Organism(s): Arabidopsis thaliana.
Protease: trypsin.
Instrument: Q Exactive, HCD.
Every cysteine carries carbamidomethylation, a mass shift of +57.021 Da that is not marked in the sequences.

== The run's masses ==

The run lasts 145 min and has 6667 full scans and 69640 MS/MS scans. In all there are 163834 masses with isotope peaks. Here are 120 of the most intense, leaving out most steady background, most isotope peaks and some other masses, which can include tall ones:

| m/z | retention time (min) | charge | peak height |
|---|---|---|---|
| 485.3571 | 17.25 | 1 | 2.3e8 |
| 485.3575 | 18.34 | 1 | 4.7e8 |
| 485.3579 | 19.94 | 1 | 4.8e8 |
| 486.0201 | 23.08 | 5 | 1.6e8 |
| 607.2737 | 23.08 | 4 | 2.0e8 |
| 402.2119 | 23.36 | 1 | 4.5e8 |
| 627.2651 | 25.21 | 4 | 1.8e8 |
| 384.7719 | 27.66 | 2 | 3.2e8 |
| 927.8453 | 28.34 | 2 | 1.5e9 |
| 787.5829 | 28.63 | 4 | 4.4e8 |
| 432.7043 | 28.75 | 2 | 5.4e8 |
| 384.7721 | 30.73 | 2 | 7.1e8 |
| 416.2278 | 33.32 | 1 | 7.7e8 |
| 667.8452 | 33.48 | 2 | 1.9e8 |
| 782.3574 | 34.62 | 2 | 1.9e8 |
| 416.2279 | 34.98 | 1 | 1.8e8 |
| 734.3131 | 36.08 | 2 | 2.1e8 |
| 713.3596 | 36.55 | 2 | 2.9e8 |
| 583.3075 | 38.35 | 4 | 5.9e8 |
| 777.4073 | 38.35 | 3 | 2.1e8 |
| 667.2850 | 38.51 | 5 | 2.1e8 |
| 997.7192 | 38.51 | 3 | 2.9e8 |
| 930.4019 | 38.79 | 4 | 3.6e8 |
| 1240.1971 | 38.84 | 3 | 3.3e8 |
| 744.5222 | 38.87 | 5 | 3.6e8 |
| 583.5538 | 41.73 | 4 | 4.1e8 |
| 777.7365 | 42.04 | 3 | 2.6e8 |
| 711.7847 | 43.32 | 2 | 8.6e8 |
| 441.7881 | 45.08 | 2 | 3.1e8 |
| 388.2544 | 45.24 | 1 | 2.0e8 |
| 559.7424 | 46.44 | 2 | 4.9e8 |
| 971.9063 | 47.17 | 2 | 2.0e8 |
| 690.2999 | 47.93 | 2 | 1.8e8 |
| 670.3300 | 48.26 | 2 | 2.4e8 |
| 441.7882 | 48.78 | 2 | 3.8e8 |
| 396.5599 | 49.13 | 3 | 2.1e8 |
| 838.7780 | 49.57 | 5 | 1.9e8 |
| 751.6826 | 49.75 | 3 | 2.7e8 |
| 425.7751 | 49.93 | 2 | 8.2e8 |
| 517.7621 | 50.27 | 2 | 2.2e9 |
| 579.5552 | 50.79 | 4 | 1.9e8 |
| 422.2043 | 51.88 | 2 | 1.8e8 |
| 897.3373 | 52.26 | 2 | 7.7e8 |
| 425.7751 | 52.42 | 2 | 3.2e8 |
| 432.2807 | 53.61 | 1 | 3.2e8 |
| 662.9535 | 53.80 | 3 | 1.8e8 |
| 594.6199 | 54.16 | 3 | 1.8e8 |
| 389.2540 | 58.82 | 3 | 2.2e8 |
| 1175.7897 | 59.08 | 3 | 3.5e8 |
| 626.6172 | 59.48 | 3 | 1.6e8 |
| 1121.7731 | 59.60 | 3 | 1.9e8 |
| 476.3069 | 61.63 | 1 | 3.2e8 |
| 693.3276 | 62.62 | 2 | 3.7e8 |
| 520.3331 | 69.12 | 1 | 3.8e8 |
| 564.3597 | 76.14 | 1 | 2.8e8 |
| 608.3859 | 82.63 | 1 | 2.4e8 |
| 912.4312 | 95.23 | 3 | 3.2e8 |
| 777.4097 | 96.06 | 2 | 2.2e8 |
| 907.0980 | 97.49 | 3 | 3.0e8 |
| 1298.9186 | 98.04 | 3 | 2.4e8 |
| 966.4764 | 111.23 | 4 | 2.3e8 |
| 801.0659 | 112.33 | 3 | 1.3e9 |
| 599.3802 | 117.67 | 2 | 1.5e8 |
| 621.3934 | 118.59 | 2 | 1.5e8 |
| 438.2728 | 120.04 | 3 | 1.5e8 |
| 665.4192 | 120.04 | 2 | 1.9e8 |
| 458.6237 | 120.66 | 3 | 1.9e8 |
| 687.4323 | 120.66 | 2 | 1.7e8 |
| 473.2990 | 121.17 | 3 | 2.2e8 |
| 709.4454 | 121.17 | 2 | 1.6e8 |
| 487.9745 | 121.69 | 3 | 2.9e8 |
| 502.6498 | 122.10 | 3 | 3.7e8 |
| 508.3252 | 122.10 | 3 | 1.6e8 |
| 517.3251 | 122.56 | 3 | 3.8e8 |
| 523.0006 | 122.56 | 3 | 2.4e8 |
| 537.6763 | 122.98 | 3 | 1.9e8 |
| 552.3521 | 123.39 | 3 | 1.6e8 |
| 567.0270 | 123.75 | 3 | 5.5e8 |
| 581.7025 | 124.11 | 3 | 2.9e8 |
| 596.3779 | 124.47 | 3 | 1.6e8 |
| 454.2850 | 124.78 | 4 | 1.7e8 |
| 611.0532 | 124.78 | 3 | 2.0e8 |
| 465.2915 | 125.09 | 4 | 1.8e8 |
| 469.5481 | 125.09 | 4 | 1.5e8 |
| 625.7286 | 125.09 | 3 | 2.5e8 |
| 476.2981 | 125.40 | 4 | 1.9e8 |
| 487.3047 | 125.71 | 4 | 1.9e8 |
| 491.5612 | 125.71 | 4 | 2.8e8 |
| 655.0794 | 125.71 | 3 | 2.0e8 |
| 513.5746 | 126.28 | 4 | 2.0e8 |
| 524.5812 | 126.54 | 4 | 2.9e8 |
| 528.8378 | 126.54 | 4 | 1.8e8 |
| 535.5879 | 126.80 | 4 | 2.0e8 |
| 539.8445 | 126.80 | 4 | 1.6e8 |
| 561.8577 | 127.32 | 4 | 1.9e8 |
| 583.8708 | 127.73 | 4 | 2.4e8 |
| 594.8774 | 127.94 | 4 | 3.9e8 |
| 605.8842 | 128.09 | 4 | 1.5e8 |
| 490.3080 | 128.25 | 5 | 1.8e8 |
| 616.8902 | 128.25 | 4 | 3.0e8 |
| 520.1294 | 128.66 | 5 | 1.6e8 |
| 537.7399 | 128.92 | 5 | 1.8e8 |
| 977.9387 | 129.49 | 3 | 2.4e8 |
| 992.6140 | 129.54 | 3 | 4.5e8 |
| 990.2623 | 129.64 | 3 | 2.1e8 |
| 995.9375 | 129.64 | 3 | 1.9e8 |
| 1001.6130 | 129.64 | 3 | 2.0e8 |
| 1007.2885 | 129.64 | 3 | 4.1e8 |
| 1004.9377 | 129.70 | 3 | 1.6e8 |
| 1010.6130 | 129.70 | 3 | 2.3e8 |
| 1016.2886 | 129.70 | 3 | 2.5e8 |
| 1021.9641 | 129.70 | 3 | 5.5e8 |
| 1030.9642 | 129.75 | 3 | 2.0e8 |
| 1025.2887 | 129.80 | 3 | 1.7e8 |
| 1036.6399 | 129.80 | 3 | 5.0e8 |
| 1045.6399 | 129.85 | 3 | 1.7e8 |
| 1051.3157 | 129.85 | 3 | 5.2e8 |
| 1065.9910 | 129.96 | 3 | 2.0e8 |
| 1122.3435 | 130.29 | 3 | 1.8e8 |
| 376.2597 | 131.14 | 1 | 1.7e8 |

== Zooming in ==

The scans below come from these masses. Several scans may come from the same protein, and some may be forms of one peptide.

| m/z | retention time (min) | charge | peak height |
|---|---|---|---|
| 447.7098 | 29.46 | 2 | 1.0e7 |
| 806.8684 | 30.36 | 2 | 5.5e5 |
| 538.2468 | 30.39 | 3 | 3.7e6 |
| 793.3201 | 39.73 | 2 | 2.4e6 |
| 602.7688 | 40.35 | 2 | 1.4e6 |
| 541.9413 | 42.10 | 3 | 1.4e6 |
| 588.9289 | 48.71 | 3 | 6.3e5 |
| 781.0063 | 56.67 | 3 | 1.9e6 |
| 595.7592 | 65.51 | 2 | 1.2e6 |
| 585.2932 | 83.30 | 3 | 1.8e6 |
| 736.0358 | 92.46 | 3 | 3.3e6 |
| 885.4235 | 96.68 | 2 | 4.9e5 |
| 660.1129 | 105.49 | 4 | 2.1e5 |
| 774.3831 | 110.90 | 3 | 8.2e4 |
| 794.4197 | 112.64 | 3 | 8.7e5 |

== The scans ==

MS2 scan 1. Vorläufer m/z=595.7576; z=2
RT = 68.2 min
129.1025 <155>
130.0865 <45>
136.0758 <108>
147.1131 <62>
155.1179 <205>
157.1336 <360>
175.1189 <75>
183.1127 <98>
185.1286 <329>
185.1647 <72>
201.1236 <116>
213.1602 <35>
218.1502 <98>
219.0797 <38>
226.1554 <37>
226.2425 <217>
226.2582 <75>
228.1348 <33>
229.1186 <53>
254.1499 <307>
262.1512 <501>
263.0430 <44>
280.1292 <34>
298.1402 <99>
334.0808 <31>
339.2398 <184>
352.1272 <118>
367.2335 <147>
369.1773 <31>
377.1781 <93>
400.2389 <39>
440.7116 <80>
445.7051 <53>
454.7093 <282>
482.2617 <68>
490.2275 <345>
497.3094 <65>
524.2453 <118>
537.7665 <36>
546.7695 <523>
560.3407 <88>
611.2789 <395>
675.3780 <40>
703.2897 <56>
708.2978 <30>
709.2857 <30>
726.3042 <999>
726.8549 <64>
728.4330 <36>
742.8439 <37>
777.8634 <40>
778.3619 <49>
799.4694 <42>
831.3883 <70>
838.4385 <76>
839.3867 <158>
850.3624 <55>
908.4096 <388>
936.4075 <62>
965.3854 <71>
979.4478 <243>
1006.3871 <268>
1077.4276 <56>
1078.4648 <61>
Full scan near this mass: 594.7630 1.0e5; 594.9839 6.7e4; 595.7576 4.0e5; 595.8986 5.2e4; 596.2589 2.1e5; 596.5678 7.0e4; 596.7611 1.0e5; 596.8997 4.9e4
Annotation:
175.1189,y1
262.1512,y2
377.1781,y3
524.2453,y4
611.2789,y5
726.3042,y6
839.3867,y7
1006.3871,y8
1077.4276,y9
185.1286,b2
352.1272,b3
708.2978,y6-H2O
709.2857,y6-NH3
908.4096,y8-H3PO4
454.7093,y8-H3PO4²⁺
979.4478,y9-H3PO4
490.2275,y9-H3PO4²⁺
254.1499,b3-H3PO4
367.2335,b4-H3PO4
482.2617,b5-H3PO4
831.3883,b8-H3PO4
157.1336,a2
546.7695,parent-H3PO4²⁺
201.1236,int ID-CO
229.1186,int ID
Best match: LAS[+79.9663]IDSFDSR (99%)
From: non-specific serine/threonine protein kinase (AT9943_LOCUS10631, A0A7G2EMW4) (or a close relative)

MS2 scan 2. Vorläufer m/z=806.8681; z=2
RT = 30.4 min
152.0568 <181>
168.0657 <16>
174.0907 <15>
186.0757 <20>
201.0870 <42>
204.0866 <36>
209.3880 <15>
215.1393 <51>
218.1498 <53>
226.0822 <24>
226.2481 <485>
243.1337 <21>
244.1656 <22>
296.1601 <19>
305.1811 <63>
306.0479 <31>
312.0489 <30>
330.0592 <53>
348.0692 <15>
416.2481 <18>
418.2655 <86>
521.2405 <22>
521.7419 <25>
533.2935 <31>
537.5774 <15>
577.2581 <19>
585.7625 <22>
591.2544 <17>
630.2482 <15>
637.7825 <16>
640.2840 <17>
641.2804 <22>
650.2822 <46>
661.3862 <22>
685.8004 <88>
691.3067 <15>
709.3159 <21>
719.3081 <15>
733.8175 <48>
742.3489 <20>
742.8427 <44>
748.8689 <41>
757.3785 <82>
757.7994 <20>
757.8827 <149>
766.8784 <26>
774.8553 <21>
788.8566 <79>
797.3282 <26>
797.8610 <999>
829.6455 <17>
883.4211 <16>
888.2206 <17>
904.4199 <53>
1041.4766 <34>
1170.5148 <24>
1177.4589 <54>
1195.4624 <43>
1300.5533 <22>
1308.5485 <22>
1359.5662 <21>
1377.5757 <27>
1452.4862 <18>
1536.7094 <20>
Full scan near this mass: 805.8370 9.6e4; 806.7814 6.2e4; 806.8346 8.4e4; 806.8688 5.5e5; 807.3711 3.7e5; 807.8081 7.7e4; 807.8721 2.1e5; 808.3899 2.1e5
Annotation:
218.1498,y2
305.1811,y3
418.2655,y4
533.2935,y5
661.3862,y6
904.4199,y7
1041.4766,y8
521.2405,y8²⁺
1170.5148,y9
585.7625,y9²⁺
650.2822,y10²⁺
685.8004,y11²⁺
742.3489,y12²⁺
243.1337,b2
709.3159,b6
1195.4624,b9
1308.5485,b10
733.8175,b12²⁺
641.2804,y10-H2O²⁺
296.1601,b3-H2O
691.3067,b6-H2O
1177.4589,b9-H2O
1377.5757,b11-H2O
215.1393,a2
757.8827,parent-H3PO4²⁺
797.8610,parent-H2O²⁺
201.0870,int AE
521.7419,y8²⁺ isotope
Best match: ELAEEHY[+79.9663]KDLSAK (99%)
From: Nucleoside diphosphate kinase II, chloroplastic (NDPK2, O64903)

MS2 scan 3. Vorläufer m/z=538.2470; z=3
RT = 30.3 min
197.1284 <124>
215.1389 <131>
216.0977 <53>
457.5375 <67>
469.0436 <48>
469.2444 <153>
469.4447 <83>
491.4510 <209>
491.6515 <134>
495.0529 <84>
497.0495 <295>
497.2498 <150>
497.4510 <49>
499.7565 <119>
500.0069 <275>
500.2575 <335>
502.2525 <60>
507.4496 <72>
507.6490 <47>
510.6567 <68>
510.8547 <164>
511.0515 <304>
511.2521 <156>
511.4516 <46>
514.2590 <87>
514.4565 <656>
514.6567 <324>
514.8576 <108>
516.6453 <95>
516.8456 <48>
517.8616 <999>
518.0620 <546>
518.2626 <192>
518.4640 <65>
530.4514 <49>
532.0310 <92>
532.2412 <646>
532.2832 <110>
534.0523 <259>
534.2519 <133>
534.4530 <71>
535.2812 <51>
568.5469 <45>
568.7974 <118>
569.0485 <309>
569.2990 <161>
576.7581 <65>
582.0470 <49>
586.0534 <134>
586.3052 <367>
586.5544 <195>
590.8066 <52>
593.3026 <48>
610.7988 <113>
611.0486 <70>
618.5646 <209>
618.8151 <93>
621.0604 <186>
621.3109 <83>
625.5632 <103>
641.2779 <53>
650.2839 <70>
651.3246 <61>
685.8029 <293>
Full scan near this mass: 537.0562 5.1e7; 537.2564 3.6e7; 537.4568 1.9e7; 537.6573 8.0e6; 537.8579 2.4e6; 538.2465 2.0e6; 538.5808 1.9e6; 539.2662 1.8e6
Annotation:
650.2839,y10²⁺
685.8029,y11²⁺
457.5375,y11³⁺
576.7581,y9-H2O²⁺
641.2779,y10-H2O²⁺
215.1389,a2
532.2412,parent-H2O³⁺
Best match: ELAEEHY[+79.9663]KDLSAK (45%) / ELAEEHYKDLS[+79.9663]AK (15%)
Localization is not certain.
From: Nucleoside diphosphate kinase II, chloroplastic (NDPK2, O64903), if the peptide is right

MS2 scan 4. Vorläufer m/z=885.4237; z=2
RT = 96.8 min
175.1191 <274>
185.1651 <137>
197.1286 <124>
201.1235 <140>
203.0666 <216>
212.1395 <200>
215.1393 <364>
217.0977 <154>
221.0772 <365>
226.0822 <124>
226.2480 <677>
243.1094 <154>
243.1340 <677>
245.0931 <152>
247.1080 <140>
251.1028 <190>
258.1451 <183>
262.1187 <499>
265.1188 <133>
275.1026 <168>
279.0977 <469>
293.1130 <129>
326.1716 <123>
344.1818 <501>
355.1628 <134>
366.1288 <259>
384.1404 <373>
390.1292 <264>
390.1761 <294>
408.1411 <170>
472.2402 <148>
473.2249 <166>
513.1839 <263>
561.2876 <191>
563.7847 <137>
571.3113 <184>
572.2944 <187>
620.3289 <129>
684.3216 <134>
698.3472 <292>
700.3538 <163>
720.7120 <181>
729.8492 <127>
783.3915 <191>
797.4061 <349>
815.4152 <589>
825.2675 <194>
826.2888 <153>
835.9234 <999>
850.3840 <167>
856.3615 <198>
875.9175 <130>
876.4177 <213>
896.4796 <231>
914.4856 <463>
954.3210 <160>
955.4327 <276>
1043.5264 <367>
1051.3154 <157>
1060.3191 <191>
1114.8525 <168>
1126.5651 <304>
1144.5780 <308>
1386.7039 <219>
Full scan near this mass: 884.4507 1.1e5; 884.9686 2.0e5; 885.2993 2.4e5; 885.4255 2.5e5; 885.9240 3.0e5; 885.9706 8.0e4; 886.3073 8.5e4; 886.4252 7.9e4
Annotation:
221.0772,y2
384.1404,y3
513.1839,y4
856.3615,y7
955.4327,y8
243.1340,b2
344.1818,b3
815.4152,b8
914.4856,b9
1043.5264,b10
1144.5780,b11
1386.7039,b13
203.0666,y2-H2O
366.1288,y3-H2O
326.1716,b3-H2O
797.4061,b8-H2O
896.4796,b9-H2O
1126.5651,b11-H2O
215.1393,a2
876.4177,parent-H2O²⁺
201.1235,int TV
251.1028,int YD-CO
265.1188,int EY-CO
275.1026,int EY-H2O
279.0977,int YD
293.1130,int EY
390.1292,int EYD-H2O
408.1411,int EYD
472.2402,int PSSTV
473.2249,int ETIE
571.3113,int PSSTVV
Best match: IETPSSTVVETIEYDS (99%)
From: Probable plastid-lipid-associated protein 13, chloroplastic (PAP13, Q8S9M1)

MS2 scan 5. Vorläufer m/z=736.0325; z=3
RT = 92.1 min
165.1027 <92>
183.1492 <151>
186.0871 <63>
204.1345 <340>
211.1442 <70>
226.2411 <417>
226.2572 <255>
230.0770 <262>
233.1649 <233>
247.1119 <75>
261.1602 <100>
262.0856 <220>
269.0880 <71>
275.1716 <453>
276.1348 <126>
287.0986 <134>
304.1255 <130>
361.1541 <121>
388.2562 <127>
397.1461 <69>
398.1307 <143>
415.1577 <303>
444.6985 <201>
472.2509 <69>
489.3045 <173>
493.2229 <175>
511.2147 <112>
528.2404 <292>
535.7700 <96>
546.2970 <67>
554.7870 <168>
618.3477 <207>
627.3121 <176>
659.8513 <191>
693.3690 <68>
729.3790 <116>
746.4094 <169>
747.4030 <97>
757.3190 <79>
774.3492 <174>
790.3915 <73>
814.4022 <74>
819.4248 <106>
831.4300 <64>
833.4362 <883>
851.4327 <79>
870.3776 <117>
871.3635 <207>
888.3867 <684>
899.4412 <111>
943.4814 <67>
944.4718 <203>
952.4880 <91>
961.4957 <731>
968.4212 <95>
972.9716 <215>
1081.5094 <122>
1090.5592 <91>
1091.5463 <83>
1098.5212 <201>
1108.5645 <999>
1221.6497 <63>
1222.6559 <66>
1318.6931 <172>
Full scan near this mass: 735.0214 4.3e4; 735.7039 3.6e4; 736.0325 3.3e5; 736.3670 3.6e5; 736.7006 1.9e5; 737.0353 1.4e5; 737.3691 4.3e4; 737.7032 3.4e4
Annotation:
204.1345,y2
275.1716,y3
388.2562,y4
489.3045,y5
618.3477,y6
746.4094,y7
833.4362,y8
961.4957,y9
1108.5645,y10
554.7870,y10²⁺
1221.6497,y11
1318.6931,y12
659.8513,y12²⁺
790.3915,y14²⁺
230.0770,b2
287.0986,b3
415.1577,b4
528.2404,b5
627.3121,b6
774.3492,b7
888.3867,b8
1098.5212,b10
729.3790,y7-NH3
943.4814,y9-H2O
944.4718,y9-NH3
472.2509,y9-H2O²⁺
1090.5592,y10-H2O
1091.5463,y10-NH3
269.0880,b3-H2O
397.1461,b4-H2O
398.1307,b4-NH3
511.2147,b5-NH3
757.3190,b7-NH3
870.3776,b8-H2O
871.3635,b8-NH3
968.4212,b9-NH3
1081.5094,b10-NH3
183.1492,int PL-CO
186.0871,int GQ
211.1442,int PL
233.1649,int LF-CO
247.1119,int VM[+15.9949]
261.1602,int LF
262.0856,int M[+15.9949]N
276.1348,int FQ
361.1541,int VM[+15.9949]N
1222.6559,y11 isotope
Best match: DNGQIVM[+15.9949]NPLFQSQETIAGK (99%)
From: Vacuolar protein sorting-associated protein 26A (VPS26A, Q9FJD0)

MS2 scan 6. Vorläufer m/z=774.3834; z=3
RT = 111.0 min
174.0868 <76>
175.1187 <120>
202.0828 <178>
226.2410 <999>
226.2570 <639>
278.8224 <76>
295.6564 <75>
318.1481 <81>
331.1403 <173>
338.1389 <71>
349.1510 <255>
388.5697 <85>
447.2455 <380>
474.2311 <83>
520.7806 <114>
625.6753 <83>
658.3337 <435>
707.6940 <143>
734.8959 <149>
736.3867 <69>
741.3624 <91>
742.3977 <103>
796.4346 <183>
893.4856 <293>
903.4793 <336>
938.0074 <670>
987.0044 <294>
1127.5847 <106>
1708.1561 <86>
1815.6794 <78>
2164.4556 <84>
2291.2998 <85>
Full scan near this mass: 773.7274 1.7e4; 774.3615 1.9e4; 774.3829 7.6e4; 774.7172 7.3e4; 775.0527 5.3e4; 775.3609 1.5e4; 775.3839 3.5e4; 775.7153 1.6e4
Annotation:
175.1187,y1
474.2311,y4
796.4346,y7
893.4856,y8
447.2455,y8²⁺
520.7806,y9²⁺
987.0044,y17²⁺
658.3337,y17³⁺
202.0828,b2
349.1510,b3
938.0074,y17-H3PO4²⁺
331.1403,b3-H2O
174.0868,a2
Best match: NSFPSLQNLLS[+79.9663]FPPPKPSDR (45%) / NSFPS[+79.9663]LQNLLSFPPPKPSDR (45%)
Localization is not certain.
From: Nuclear pore complex protein NUP205 (NUP205, F4KBW6)

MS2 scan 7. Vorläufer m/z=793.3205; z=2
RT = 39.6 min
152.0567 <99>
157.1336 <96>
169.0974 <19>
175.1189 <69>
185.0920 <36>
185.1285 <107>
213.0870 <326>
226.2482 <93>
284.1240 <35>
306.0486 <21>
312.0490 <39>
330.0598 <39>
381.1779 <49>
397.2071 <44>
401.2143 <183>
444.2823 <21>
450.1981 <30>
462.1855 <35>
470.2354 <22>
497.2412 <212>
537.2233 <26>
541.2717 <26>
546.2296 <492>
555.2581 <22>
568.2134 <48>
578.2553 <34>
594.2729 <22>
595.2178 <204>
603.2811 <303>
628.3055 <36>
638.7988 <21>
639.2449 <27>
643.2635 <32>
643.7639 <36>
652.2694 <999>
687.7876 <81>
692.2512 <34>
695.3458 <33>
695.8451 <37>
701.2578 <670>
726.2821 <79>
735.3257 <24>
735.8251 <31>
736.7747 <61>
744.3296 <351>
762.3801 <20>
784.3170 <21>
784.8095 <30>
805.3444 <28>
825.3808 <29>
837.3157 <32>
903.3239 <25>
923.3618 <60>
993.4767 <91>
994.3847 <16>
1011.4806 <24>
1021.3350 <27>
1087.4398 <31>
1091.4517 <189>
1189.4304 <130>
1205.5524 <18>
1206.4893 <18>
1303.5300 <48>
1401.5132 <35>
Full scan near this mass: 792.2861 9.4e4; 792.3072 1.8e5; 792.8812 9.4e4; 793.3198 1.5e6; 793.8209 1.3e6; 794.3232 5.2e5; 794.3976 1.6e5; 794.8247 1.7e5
Annotation:
175.1189,y1
401.2143,y3
568.2134,y4
639.2449,y5
726.2821,y6
1021.3350,y8
1189.4304,y10
595.2178,y10²⁺
1401.5132,y12
701.2578,y12²⁺
736.7747,y13²⁺
185.1285,b2
397.2071,b4
470.2354,y4-H3PO4
541.2717,y5-H3PO4
628.3055,y6-H3PO4
837.3157,y7-NH3
923.3618,y8-H3PO4
462.1855,y8-H3PO4²⁺
1091.4517,y10-H3PO4
546.2296,y10-H3PO4²⁺
1206.4893,y11-H3PO4
1303.5300,y12-H3PO4
652.2694,y12-H3PO4²⁺
692.2512,y12-H2O²⁺
687.7876,y13-H3PO4²⁺
762.3801,b8-H3PO4
1087.4398,b11-H3PO4
157.1336,a2
744.3296,parent-H3PO4²⁺
784.3170,parent-H2O²⁺
784.8095,parent-NH3²⁺
169.0974,int AP
185.0920,int PD-CO
213.0870,int PD
284.1240,int APD
381.1779,int APDP
Best match: LAPDPAS[+79.9663]QSAS[+79.9663]PER (99%)
From: non-specific serine/threonine protein kinase (AT9943_LOCUS10631, A0A7G2EMW4)

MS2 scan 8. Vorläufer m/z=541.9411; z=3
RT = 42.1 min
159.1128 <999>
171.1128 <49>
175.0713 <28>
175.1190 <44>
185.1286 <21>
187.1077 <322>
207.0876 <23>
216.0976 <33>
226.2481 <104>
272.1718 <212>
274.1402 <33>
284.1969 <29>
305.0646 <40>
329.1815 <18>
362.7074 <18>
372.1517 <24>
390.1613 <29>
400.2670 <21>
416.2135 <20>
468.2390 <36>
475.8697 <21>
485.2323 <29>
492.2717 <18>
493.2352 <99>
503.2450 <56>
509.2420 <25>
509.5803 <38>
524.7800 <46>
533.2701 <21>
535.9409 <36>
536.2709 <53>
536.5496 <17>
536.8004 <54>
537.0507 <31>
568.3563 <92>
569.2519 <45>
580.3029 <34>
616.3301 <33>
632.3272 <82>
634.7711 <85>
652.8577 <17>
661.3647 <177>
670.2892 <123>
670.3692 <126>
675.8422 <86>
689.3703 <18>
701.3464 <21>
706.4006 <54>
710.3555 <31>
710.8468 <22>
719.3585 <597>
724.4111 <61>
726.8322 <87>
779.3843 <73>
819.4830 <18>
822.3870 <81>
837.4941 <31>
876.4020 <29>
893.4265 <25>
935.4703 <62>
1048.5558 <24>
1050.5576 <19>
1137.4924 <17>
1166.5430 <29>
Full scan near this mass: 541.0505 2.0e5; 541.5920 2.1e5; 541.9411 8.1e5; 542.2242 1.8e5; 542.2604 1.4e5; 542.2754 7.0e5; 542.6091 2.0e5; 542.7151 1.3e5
Annotation:
175.1190,y1
272.1718,y2
400.2670,y3
568.3563,y5
822.3870,y7
935.4703,y8
468.2390,y8²⁺
1048.5558,y9
524.7800,y9²⁺
632.3272,y11²⁺
675.8422,y12²⁺
719.3585,y13²⁺
187.1077,b2
274.1402,b3
724.4111,y7-H3PO4
362.7074,y7-H3PO4²⁺
837.4941,y8-H3PO4
580.3029,y10-NH3²⁺
670.3692,y13-H3PO4²⁺
710.3555,y13-H2O²⁺
710.8468,y13-NH3²⁺
159.1128,a2
535.9409,parent-H2O³⁺
536.2709,parent-NH3³⁺
175.0713,int SS
216.0976,int SQ
329.1815,int SQL
390.1613,int SSSQ
416.2135,int SSQL
Best match: SVSSSQLISS[+79.9663]PAKPR (75%) / SVSSSQLIS[+79.9663]SPAKPR (20%)
Localization is not certain.
From: Glutaredoxin family protein (F24I3.150, Q9M1J3)

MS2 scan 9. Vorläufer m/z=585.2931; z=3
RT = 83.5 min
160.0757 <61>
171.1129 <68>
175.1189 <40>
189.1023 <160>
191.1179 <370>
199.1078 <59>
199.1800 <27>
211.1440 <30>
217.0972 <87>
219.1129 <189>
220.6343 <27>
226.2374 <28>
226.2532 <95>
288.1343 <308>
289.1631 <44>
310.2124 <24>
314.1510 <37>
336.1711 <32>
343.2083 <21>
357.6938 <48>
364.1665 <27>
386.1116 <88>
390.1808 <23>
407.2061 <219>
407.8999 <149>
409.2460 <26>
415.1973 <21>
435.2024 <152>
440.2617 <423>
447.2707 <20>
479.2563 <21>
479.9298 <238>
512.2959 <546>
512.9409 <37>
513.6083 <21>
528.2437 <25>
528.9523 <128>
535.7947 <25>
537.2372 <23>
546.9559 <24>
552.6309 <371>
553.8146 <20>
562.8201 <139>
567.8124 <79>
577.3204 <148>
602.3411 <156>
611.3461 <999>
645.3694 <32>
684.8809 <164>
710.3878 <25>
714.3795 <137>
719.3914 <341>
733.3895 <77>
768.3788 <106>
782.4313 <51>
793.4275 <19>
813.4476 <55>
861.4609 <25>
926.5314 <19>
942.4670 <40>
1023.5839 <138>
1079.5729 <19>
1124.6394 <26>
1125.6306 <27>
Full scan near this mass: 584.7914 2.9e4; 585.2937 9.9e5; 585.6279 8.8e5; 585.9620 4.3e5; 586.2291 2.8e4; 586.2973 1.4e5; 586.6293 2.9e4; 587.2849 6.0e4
Annotation:
175.1189,y1
343.2083,y3
440.2617,y4
220.6343,y4²⁺
577.3204,y5
289.1631,y5²⁺
714.3795,y6
357.6938,y6²⁺
813.4476,y7
926.5314,y8
1023.5839,y9
512.2959,y9²⁺
1124.6394,y10
562.8201,y10²⁺
611.3461,y11²⁺
684.8809,y12²⁺
768.3788,y13²⁺
219.1129,b2
386.1116,b3
553.8146,y10-H2O²⁺
602.3411,y11-H2O²⁺
719.3914,y13-H3PO4²⁺
288.1343,b3-H3PO4
435.2024,b4-H3PO4
1079.5729,b10-H3PO4
191.1179,a2
552.6309,parent-H3PO4³⁺
171.1129,int PT-CO
199.1078,int PT
211.1440,int PL
310.2124,int PLV
409.2460,int PTPL
447.2707,int PLVH
645.3694,int PTPLVH
Best match: AFS[+79.9663]FPTPLVHHPPAR (99%)
From: Glutaredoxin family protein (F24I3.150, Q9M1J3)

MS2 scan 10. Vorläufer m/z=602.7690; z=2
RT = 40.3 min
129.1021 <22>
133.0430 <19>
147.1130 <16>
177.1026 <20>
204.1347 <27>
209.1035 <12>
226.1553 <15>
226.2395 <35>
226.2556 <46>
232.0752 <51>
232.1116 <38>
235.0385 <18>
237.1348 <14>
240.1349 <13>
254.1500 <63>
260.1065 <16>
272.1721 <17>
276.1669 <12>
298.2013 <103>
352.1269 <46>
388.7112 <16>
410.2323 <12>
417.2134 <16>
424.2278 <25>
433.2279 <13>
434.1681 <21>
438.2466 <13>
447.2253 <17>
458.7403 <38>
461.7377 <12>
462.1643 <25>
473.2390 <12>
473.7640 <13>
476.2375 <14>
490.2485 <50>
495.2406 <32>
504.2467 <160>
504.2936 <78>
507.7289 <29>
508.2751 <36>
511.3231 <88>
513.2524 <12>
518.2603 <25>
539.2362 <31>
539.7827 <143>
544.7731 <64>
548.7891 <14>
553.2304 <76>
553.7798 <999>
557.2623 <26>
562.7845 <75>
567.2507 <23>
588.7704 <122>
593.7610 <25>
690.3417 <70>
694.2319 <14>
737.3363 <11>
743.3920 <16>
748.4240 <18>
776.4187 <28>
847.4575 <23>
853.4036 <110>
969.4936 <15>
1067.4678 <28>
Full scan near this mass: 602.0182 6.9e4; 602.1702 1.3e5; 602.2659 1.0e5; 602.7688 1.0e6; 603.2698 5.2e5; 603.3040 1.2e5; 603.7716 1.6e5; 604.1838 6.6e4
Annotation:
276.1669,y2
690.3417,y6
853.4036,y7
352.1269,b3
254.1500,b3-H3PO4
417.2134,b4-H3PO4
504.2467,b5-H3PO4
553.7798,parent-H3PO4²⁺
593.7610,parent-H2O²⁺
Best match: S[+79.9663]ALYSPTETR (90%)
From: Putative kinase-like protein TMKL1 (TMKL1, P33543)

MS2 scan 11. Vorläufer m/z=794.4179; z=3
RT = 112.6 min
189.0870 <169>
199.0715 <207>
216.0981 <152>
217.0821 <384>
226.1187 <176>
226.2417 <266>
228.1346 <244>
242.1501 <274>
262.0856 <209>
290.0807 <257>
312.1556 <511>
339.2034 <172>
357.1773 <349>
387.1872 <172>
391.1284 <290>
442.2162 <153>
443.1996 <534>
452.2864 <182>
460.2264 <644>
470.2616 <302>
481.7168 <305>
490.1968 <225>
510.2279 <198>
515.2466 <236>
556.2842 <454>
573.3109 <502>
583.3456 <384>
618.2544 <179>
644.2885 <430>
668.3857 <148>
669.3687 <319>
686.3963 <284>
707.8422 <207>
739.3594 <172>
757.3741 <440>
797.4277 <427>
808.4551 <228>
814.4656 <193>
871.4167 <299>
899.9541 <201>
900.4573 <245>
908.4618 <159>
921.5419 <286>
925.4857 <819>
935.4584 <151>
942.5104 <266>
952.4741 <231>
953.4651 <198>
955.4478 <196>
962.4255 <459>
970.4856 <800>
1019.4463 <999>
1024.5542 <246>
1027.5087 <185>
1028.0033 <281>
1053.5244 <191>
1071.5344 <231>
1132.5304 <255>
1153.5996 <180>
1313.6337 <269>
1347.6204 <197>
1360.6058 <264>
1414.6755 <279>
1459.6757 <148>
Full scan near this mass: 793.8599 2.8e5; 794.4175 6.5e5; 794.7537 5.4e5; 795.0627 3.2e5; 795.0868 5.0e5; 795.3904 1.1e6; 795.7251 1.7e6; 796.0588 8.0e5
Annotation:
962.4255,y8
481.7168,y8²⁺
1019.4463,y9
510.2279,y9²⁺
1132.5304,y10
1347.6204,y12
899.9541,y16²⁺
242.1501,b2
357.1773,b3
470.2616,b4
583.3456,b5
808.4551,b7
921.5419,b8
955.4478,y9-CH4SO
339.2034,int LPQ
452.2864,int ILPQ
490.1968,int M[+15.9949]DNL
900.4573,y16²⁺ isotope
Best match: LQDILPQIISQLGPDNM[+15.9949]DNLK (99%)
From: Nascent polypeptide-associated complex subunit beta (AT9943_LOCUS1548, A0A7G2DUG9)

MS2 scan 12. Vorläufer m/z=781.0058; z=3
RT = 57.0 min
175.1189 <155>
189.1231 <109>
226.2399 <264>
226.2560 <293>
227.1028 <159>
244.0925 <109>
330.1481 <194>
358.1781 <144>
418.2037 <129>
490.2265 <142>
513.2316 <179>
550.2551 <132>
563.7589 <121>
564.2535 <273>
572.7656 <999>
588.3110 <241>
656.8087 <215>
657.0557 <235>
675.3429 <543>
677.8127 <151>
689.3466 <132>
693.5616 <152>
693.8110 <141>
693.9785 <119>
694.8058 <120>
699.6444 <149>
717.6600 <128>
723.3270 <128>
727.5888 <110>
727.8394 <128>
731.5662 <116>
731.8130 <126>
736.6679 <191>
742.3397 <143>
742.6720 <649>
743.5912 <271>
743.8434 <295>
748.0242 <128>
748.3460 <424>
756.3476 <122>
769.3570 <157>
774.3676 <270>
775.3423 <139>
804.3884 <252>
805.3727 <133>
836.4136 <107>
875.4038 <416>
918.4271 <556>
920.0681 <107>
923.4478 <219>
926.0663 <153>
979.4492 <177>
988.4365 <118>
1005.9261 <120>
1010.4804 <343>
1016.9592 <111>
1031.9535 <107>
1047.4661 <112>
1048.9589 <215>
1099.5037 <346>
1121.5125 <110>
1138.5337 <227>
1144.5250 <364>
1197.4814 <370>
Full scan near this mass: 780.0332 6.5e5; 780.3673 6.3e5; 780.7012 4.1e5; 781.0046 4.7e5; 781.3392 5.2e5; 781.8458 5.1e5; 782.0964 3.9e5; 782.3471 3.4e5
Annotation:
175.1189,y1
418.2037,y3
588.3110,y5
675.3429,y6
804.3884,y7
918.4271,y8
1047.4661,y9
1144.5250,y10
572.7656,y10²⁺
1005.9261,y17²⁺
1197.4814,b10
563.7589,y10-H2O²⁺
564.2535,y10-NH3²⁺
1099.5037,b10-H3PO4
550.2551,b10-H3PO4²⁺
748.3460,parent-H3PO4³⁺
Best match: SDKPLNYS[+79.9663]PDPENESGINER (80%) / S[+79.9663]DKPLNYSPDPENESGINER (5%)
Localization is not certain.
From: Potassium transporter 8 (POT8, Q9M7J9)

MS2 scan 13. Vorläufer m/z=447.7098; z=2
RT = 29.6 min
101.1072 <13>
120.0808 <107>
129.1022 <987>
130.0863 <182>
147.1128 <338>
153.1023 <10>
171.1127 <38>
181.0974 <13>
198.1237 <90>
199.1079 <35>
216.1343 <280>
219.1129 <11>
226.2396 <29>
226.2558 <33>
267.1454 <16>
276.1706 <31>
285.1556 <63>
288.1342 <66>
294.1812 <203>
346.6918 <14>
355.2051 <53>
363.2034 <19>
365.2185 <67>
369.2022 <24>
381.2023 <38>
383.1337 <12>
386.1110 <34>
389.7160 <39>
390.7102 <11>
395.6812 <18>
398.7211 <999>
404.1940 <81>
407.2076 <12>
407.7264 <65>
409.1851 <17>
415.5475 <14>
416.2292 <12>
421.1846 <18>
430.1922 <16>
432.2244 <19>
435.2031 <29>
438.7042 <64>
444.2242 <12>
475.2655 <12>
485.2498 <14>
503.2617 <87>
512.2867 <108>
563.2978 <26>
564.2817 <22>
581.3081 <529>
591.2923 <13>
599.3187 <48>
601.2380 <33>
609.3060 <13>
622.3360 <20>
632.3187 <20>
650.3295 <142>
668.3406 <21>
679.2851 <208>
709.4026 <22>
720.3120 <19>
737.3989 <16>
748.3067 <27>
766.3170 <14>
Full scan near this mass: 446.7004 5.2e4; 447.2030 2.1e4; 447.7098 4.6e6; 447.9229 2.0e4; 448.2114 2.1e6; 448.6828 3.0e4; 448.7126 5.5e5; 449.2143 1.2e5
Annotation:
147.1128,y1
294.1812,y2
365.2185,y3
512.2867,y4
679.2851,y5
404.1940,y6²⁺
216.1343,b2
383.1337,b3
601.2380,b5
748.3067,b6
129.1022,y1-H2O
130.0863,y1-NH3
276.1706,y2-H2O
581.3081,y5-H3PO4
709.4026,y6-H3PO4
355.2051,y6-H3PO4²⁺
395.6812,y6-NH3²⁺
198.1237,b2-H2O
199.1079,b2-NH3
285.1556,b3-H3PO4
432.2244,b4-H3PO4
503.2617,b5-H3PO4
650.3295,b6-H3PO4
720.3120,a6
398.7211,parent-H3PO4²⁺
438.7042,parent-H2O²⁺
219.1129,int FA
386.1110,int S[+79.9663]FA
101.1072,imm K
120.0808,imm F
Best match: SKS[+79.9663]FAFK (99%)
From: non-specific serine/threonine protein kinase (AT9943_LOCUS10631, A0A7G2EMW4)

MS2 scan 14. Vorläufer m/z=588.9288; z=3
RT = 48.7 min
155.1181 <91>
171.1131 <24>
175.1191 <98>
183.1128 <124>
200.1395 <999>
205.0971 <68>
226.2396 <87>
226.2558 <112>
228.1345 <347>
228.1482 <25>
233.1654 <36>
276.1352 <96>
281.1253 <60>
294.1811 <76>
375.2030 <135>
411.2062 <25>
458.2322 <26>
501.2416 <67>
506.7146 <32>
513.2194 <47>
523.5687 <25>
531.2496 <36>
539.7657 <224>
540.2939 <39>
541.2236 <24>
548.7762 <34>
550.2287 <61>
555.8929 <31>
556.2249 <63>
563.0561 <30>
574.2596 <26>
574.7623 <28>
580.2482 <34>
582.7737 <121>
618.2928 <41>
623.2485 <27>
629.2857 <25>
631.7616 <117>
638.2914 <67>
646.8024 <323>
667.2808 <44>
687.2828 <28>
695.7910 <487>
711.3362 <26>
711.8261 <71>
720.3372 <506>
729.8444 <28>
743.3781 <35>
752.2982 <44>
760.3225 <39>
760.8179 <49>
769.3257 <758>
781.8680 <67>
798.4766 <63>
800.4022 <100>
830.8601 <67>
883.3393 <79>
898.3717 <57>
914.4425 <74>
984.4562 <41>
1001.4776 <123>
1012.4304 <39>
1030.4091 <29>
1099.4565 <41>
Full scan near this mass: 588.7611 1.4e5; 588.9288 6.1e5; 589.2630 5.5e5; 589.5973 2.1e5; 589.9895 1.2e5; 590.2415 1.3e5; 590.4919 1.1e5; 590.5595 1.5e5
Annotation:
175.1191,y1
898.3717,y8
1012.4304,y9
506.7146,y9²⁺
1099.4565,y10
550.2287,y10²⁺
631.7616,y11²⁺
667.2808,y12²⁺
695.7910,y13²⁺
769.3257,y14²⁺
513.2194,y14³⁺
228.1345,b2
375.2030,b3
743.3781,y7-H3PO4
800.4022,y8-H3PO4
914.4425,y9-H3PO4
1001.4776,y10-H3PO4
501.2416,y10-H3PO4²⁺
541.2236,y10-H2O²⁺
582.7737,y11-H3PO4²⁺
623.2485,y11-NH3²⁺
618.2928,y12-H3PO4²⁺
646.8024,y13-H3PO4²⁺
687.2828,y13-NH3²⁺
720.3372,y14-H3PO4²⁺
760.3225,y14-H2O²⁺
760.8179,y14-NH3²⁺
200.1395,a2
205.0971,int FG
276.1352,int FGA
Best match: NLFGAYSNGGES[+79.9663]ANKR (99%)
From: Nuclear pore complex protein NUP155 (NUP155, F4HXV6)

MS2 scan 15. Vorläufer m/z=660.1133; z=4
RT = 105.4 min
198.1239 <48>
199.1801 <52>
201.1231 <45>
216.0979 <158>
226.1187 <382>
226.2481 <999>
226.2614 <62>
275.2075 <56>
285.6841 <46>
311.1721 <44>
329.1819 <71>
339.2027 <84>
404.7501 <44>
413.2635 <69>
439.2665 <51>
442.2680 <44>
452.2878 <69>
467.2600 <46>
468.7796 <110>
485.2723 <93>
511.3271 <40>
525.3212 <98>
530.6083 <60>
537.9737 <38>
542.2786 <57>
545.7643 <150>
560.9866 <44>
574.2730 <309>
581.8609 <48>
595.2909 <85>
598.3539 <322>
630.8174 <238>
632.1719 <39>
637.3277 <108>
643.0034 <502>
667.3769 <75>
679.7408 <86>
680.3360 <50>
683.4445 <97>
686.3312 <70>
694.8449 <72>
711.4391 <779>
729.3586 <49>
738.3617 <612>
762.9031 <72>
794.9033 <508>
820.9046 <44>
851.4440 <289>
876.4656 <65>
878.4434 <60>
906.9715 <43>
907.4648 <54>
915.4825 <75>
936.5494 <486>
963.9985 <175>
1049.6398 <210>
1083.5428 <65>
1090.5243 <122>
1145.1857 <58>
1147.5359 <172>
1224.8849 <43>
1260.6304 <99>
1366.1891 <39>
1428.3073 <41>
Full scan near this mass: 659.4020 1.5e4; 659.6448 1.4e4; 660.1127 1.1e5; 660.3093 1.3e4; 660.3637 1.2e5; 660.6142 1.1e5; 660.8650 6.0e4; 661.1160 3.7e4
Annotation:
275.2075,y2
878.4434,y7
1090.5243,y9
545.7643,y9²⁺
1147.5359,y10
574.2730,y10²⁺
1260.6304,y11
630.8174,y11²⁺
694.8449,y12²⁺
738.3617,y13²⁺
794.9033,y14²⁺
851.4440,y15²⁺
915.4825,y16²⁺
963.9985,y17²⁺
643.0034,y17³⁺
485.2723,b4
598.3539,b5
711.4391,b6
404.7501,b7²⁺
936.5494,b8
468.7796,b8²⁺
1049.6398,b9
525.3212,b9²⁺
581.8609,b10²⁺
1083.5428,y10-CH4SO
542.2786,y10-CH4SO²⁺
686.3312,y12-NH3²⁺
729.3586,y13-H2O²⁺
762.9031,y14-CH4SO²⁺
906.9715,y16-NH3²⁺
467.2600,b4-H2O
683.4445,a6
198.1239,int PQ-CO
201.1231,int IS
216.0979,int SQ
226.1187,int PQ
311.1721,int ISQ-H2O
329.1819,int ISQ
339.2027,int LPQ
442.2680,int QIIS
452.2878,int ILPQ
667.3769,int PQIISQ
Best match: KLQDILPQIISQLGPDNM[+15.9949]DNLKK (99%)
From: Nascent polypeptide-associated complex subunit beta (AT9943_LOCUS1548, A0A7G2DUG9)

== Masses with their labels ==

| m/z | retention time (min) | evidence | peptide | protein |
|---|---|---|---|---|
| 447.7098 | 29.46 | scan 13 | SKS[+79.9663]FAFK | non-specific serine/threonine protein kinase (A0A7G2EMW4) |
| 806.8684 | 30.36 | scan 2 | ELAEEHY[+79.9663]KDLSAK | NDPK2 |
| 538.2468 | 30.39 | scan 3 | ELAEEHY[+79.9663]KDLSAK (only a guess) | NDPK2, if the peptide is right |
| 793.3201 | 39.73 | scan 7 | LAPDPAS[+79.9663]QSAS[+79.9663]PER | non-specific serine/threonine protein kinase (A0A7G2EMW4) |
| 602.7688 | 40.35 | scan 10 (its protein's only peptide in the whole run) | S[+79.9663]ALYSPTETR | TMKL1 (rests on one peptide) |
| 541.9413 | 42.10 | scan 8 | SVSSSQLISS[+79.9663]PAKPR (site uncertain) | F24I3.150 |
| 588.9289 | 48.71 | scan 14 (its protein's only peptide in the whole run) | NLFGAYSNGGES[+79.9663]ANKR | NUP155 (rests on one peptide) |
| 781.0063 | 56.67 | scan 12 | SDKPLNYS[+79.9663]PDPENESGINER (site uncertain) | POT8 |
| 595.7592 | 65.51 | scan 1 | LAS[+79.9663]IDSFDSR | non-specific serine/threonine protein kinase (A0A7G2EMW4) (or a close relative) |
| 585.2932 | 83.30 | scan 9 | AFS[+79.9663]FPTPLVHHPPAR | F24I3.150 |
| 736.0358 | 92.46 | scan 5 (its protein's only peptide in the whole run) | DNGQIVM[+15.9949]NPLFQSQETIAGK | VPS26A (rests on one peptide) |
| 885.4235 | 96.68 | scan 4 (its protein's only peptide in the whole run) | IETPSSTVVETIEYDS | PAP13 (rests on one peptide) |
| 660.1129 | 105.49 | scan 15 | KLQDILPQIISQLGPDNM[+15.9949]DNLKK | Nascent polypeptide-associated complex subunit beta (A0A7G2DUG9) |
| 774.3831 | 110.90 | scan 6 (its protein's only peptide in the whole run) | NSFPSLQNLLS[+79.9663]FPPPKPSDR (site uncertain) | NUP205 (rests on one peptide) |
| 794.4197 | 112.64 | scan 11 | LQDILPQIISQLGPDNM[+15.9949]DNLK | Nascent polypeptide-associated complex subunit beta (A0A7G2DUG9) |

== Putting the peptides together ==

- Scans 1, 7 and 13: 3 peptides of non-specific serine/threonine protein kinase (AT9943_LOCUS10631, A0A7G2EMW4). These scans cover residues 568-574, 868-881 and 915-924 of its 1026 residues. 1 of the peptides could also come from a close relative.
- Scans 8 and 9: 2 peptides of Glutaredoxin family protein (F24I3.150, Q9M1J3). These scans cover residues 40-54 and 248-262 of its 417 residues.
- Scans 11 and 15: 2 peptides of Nascent polypeptide-associated complex subunit beta (AT9943_LOCUS1548, A0A7G2DUG9). These scans cover residues 408-430 of its 963 residues.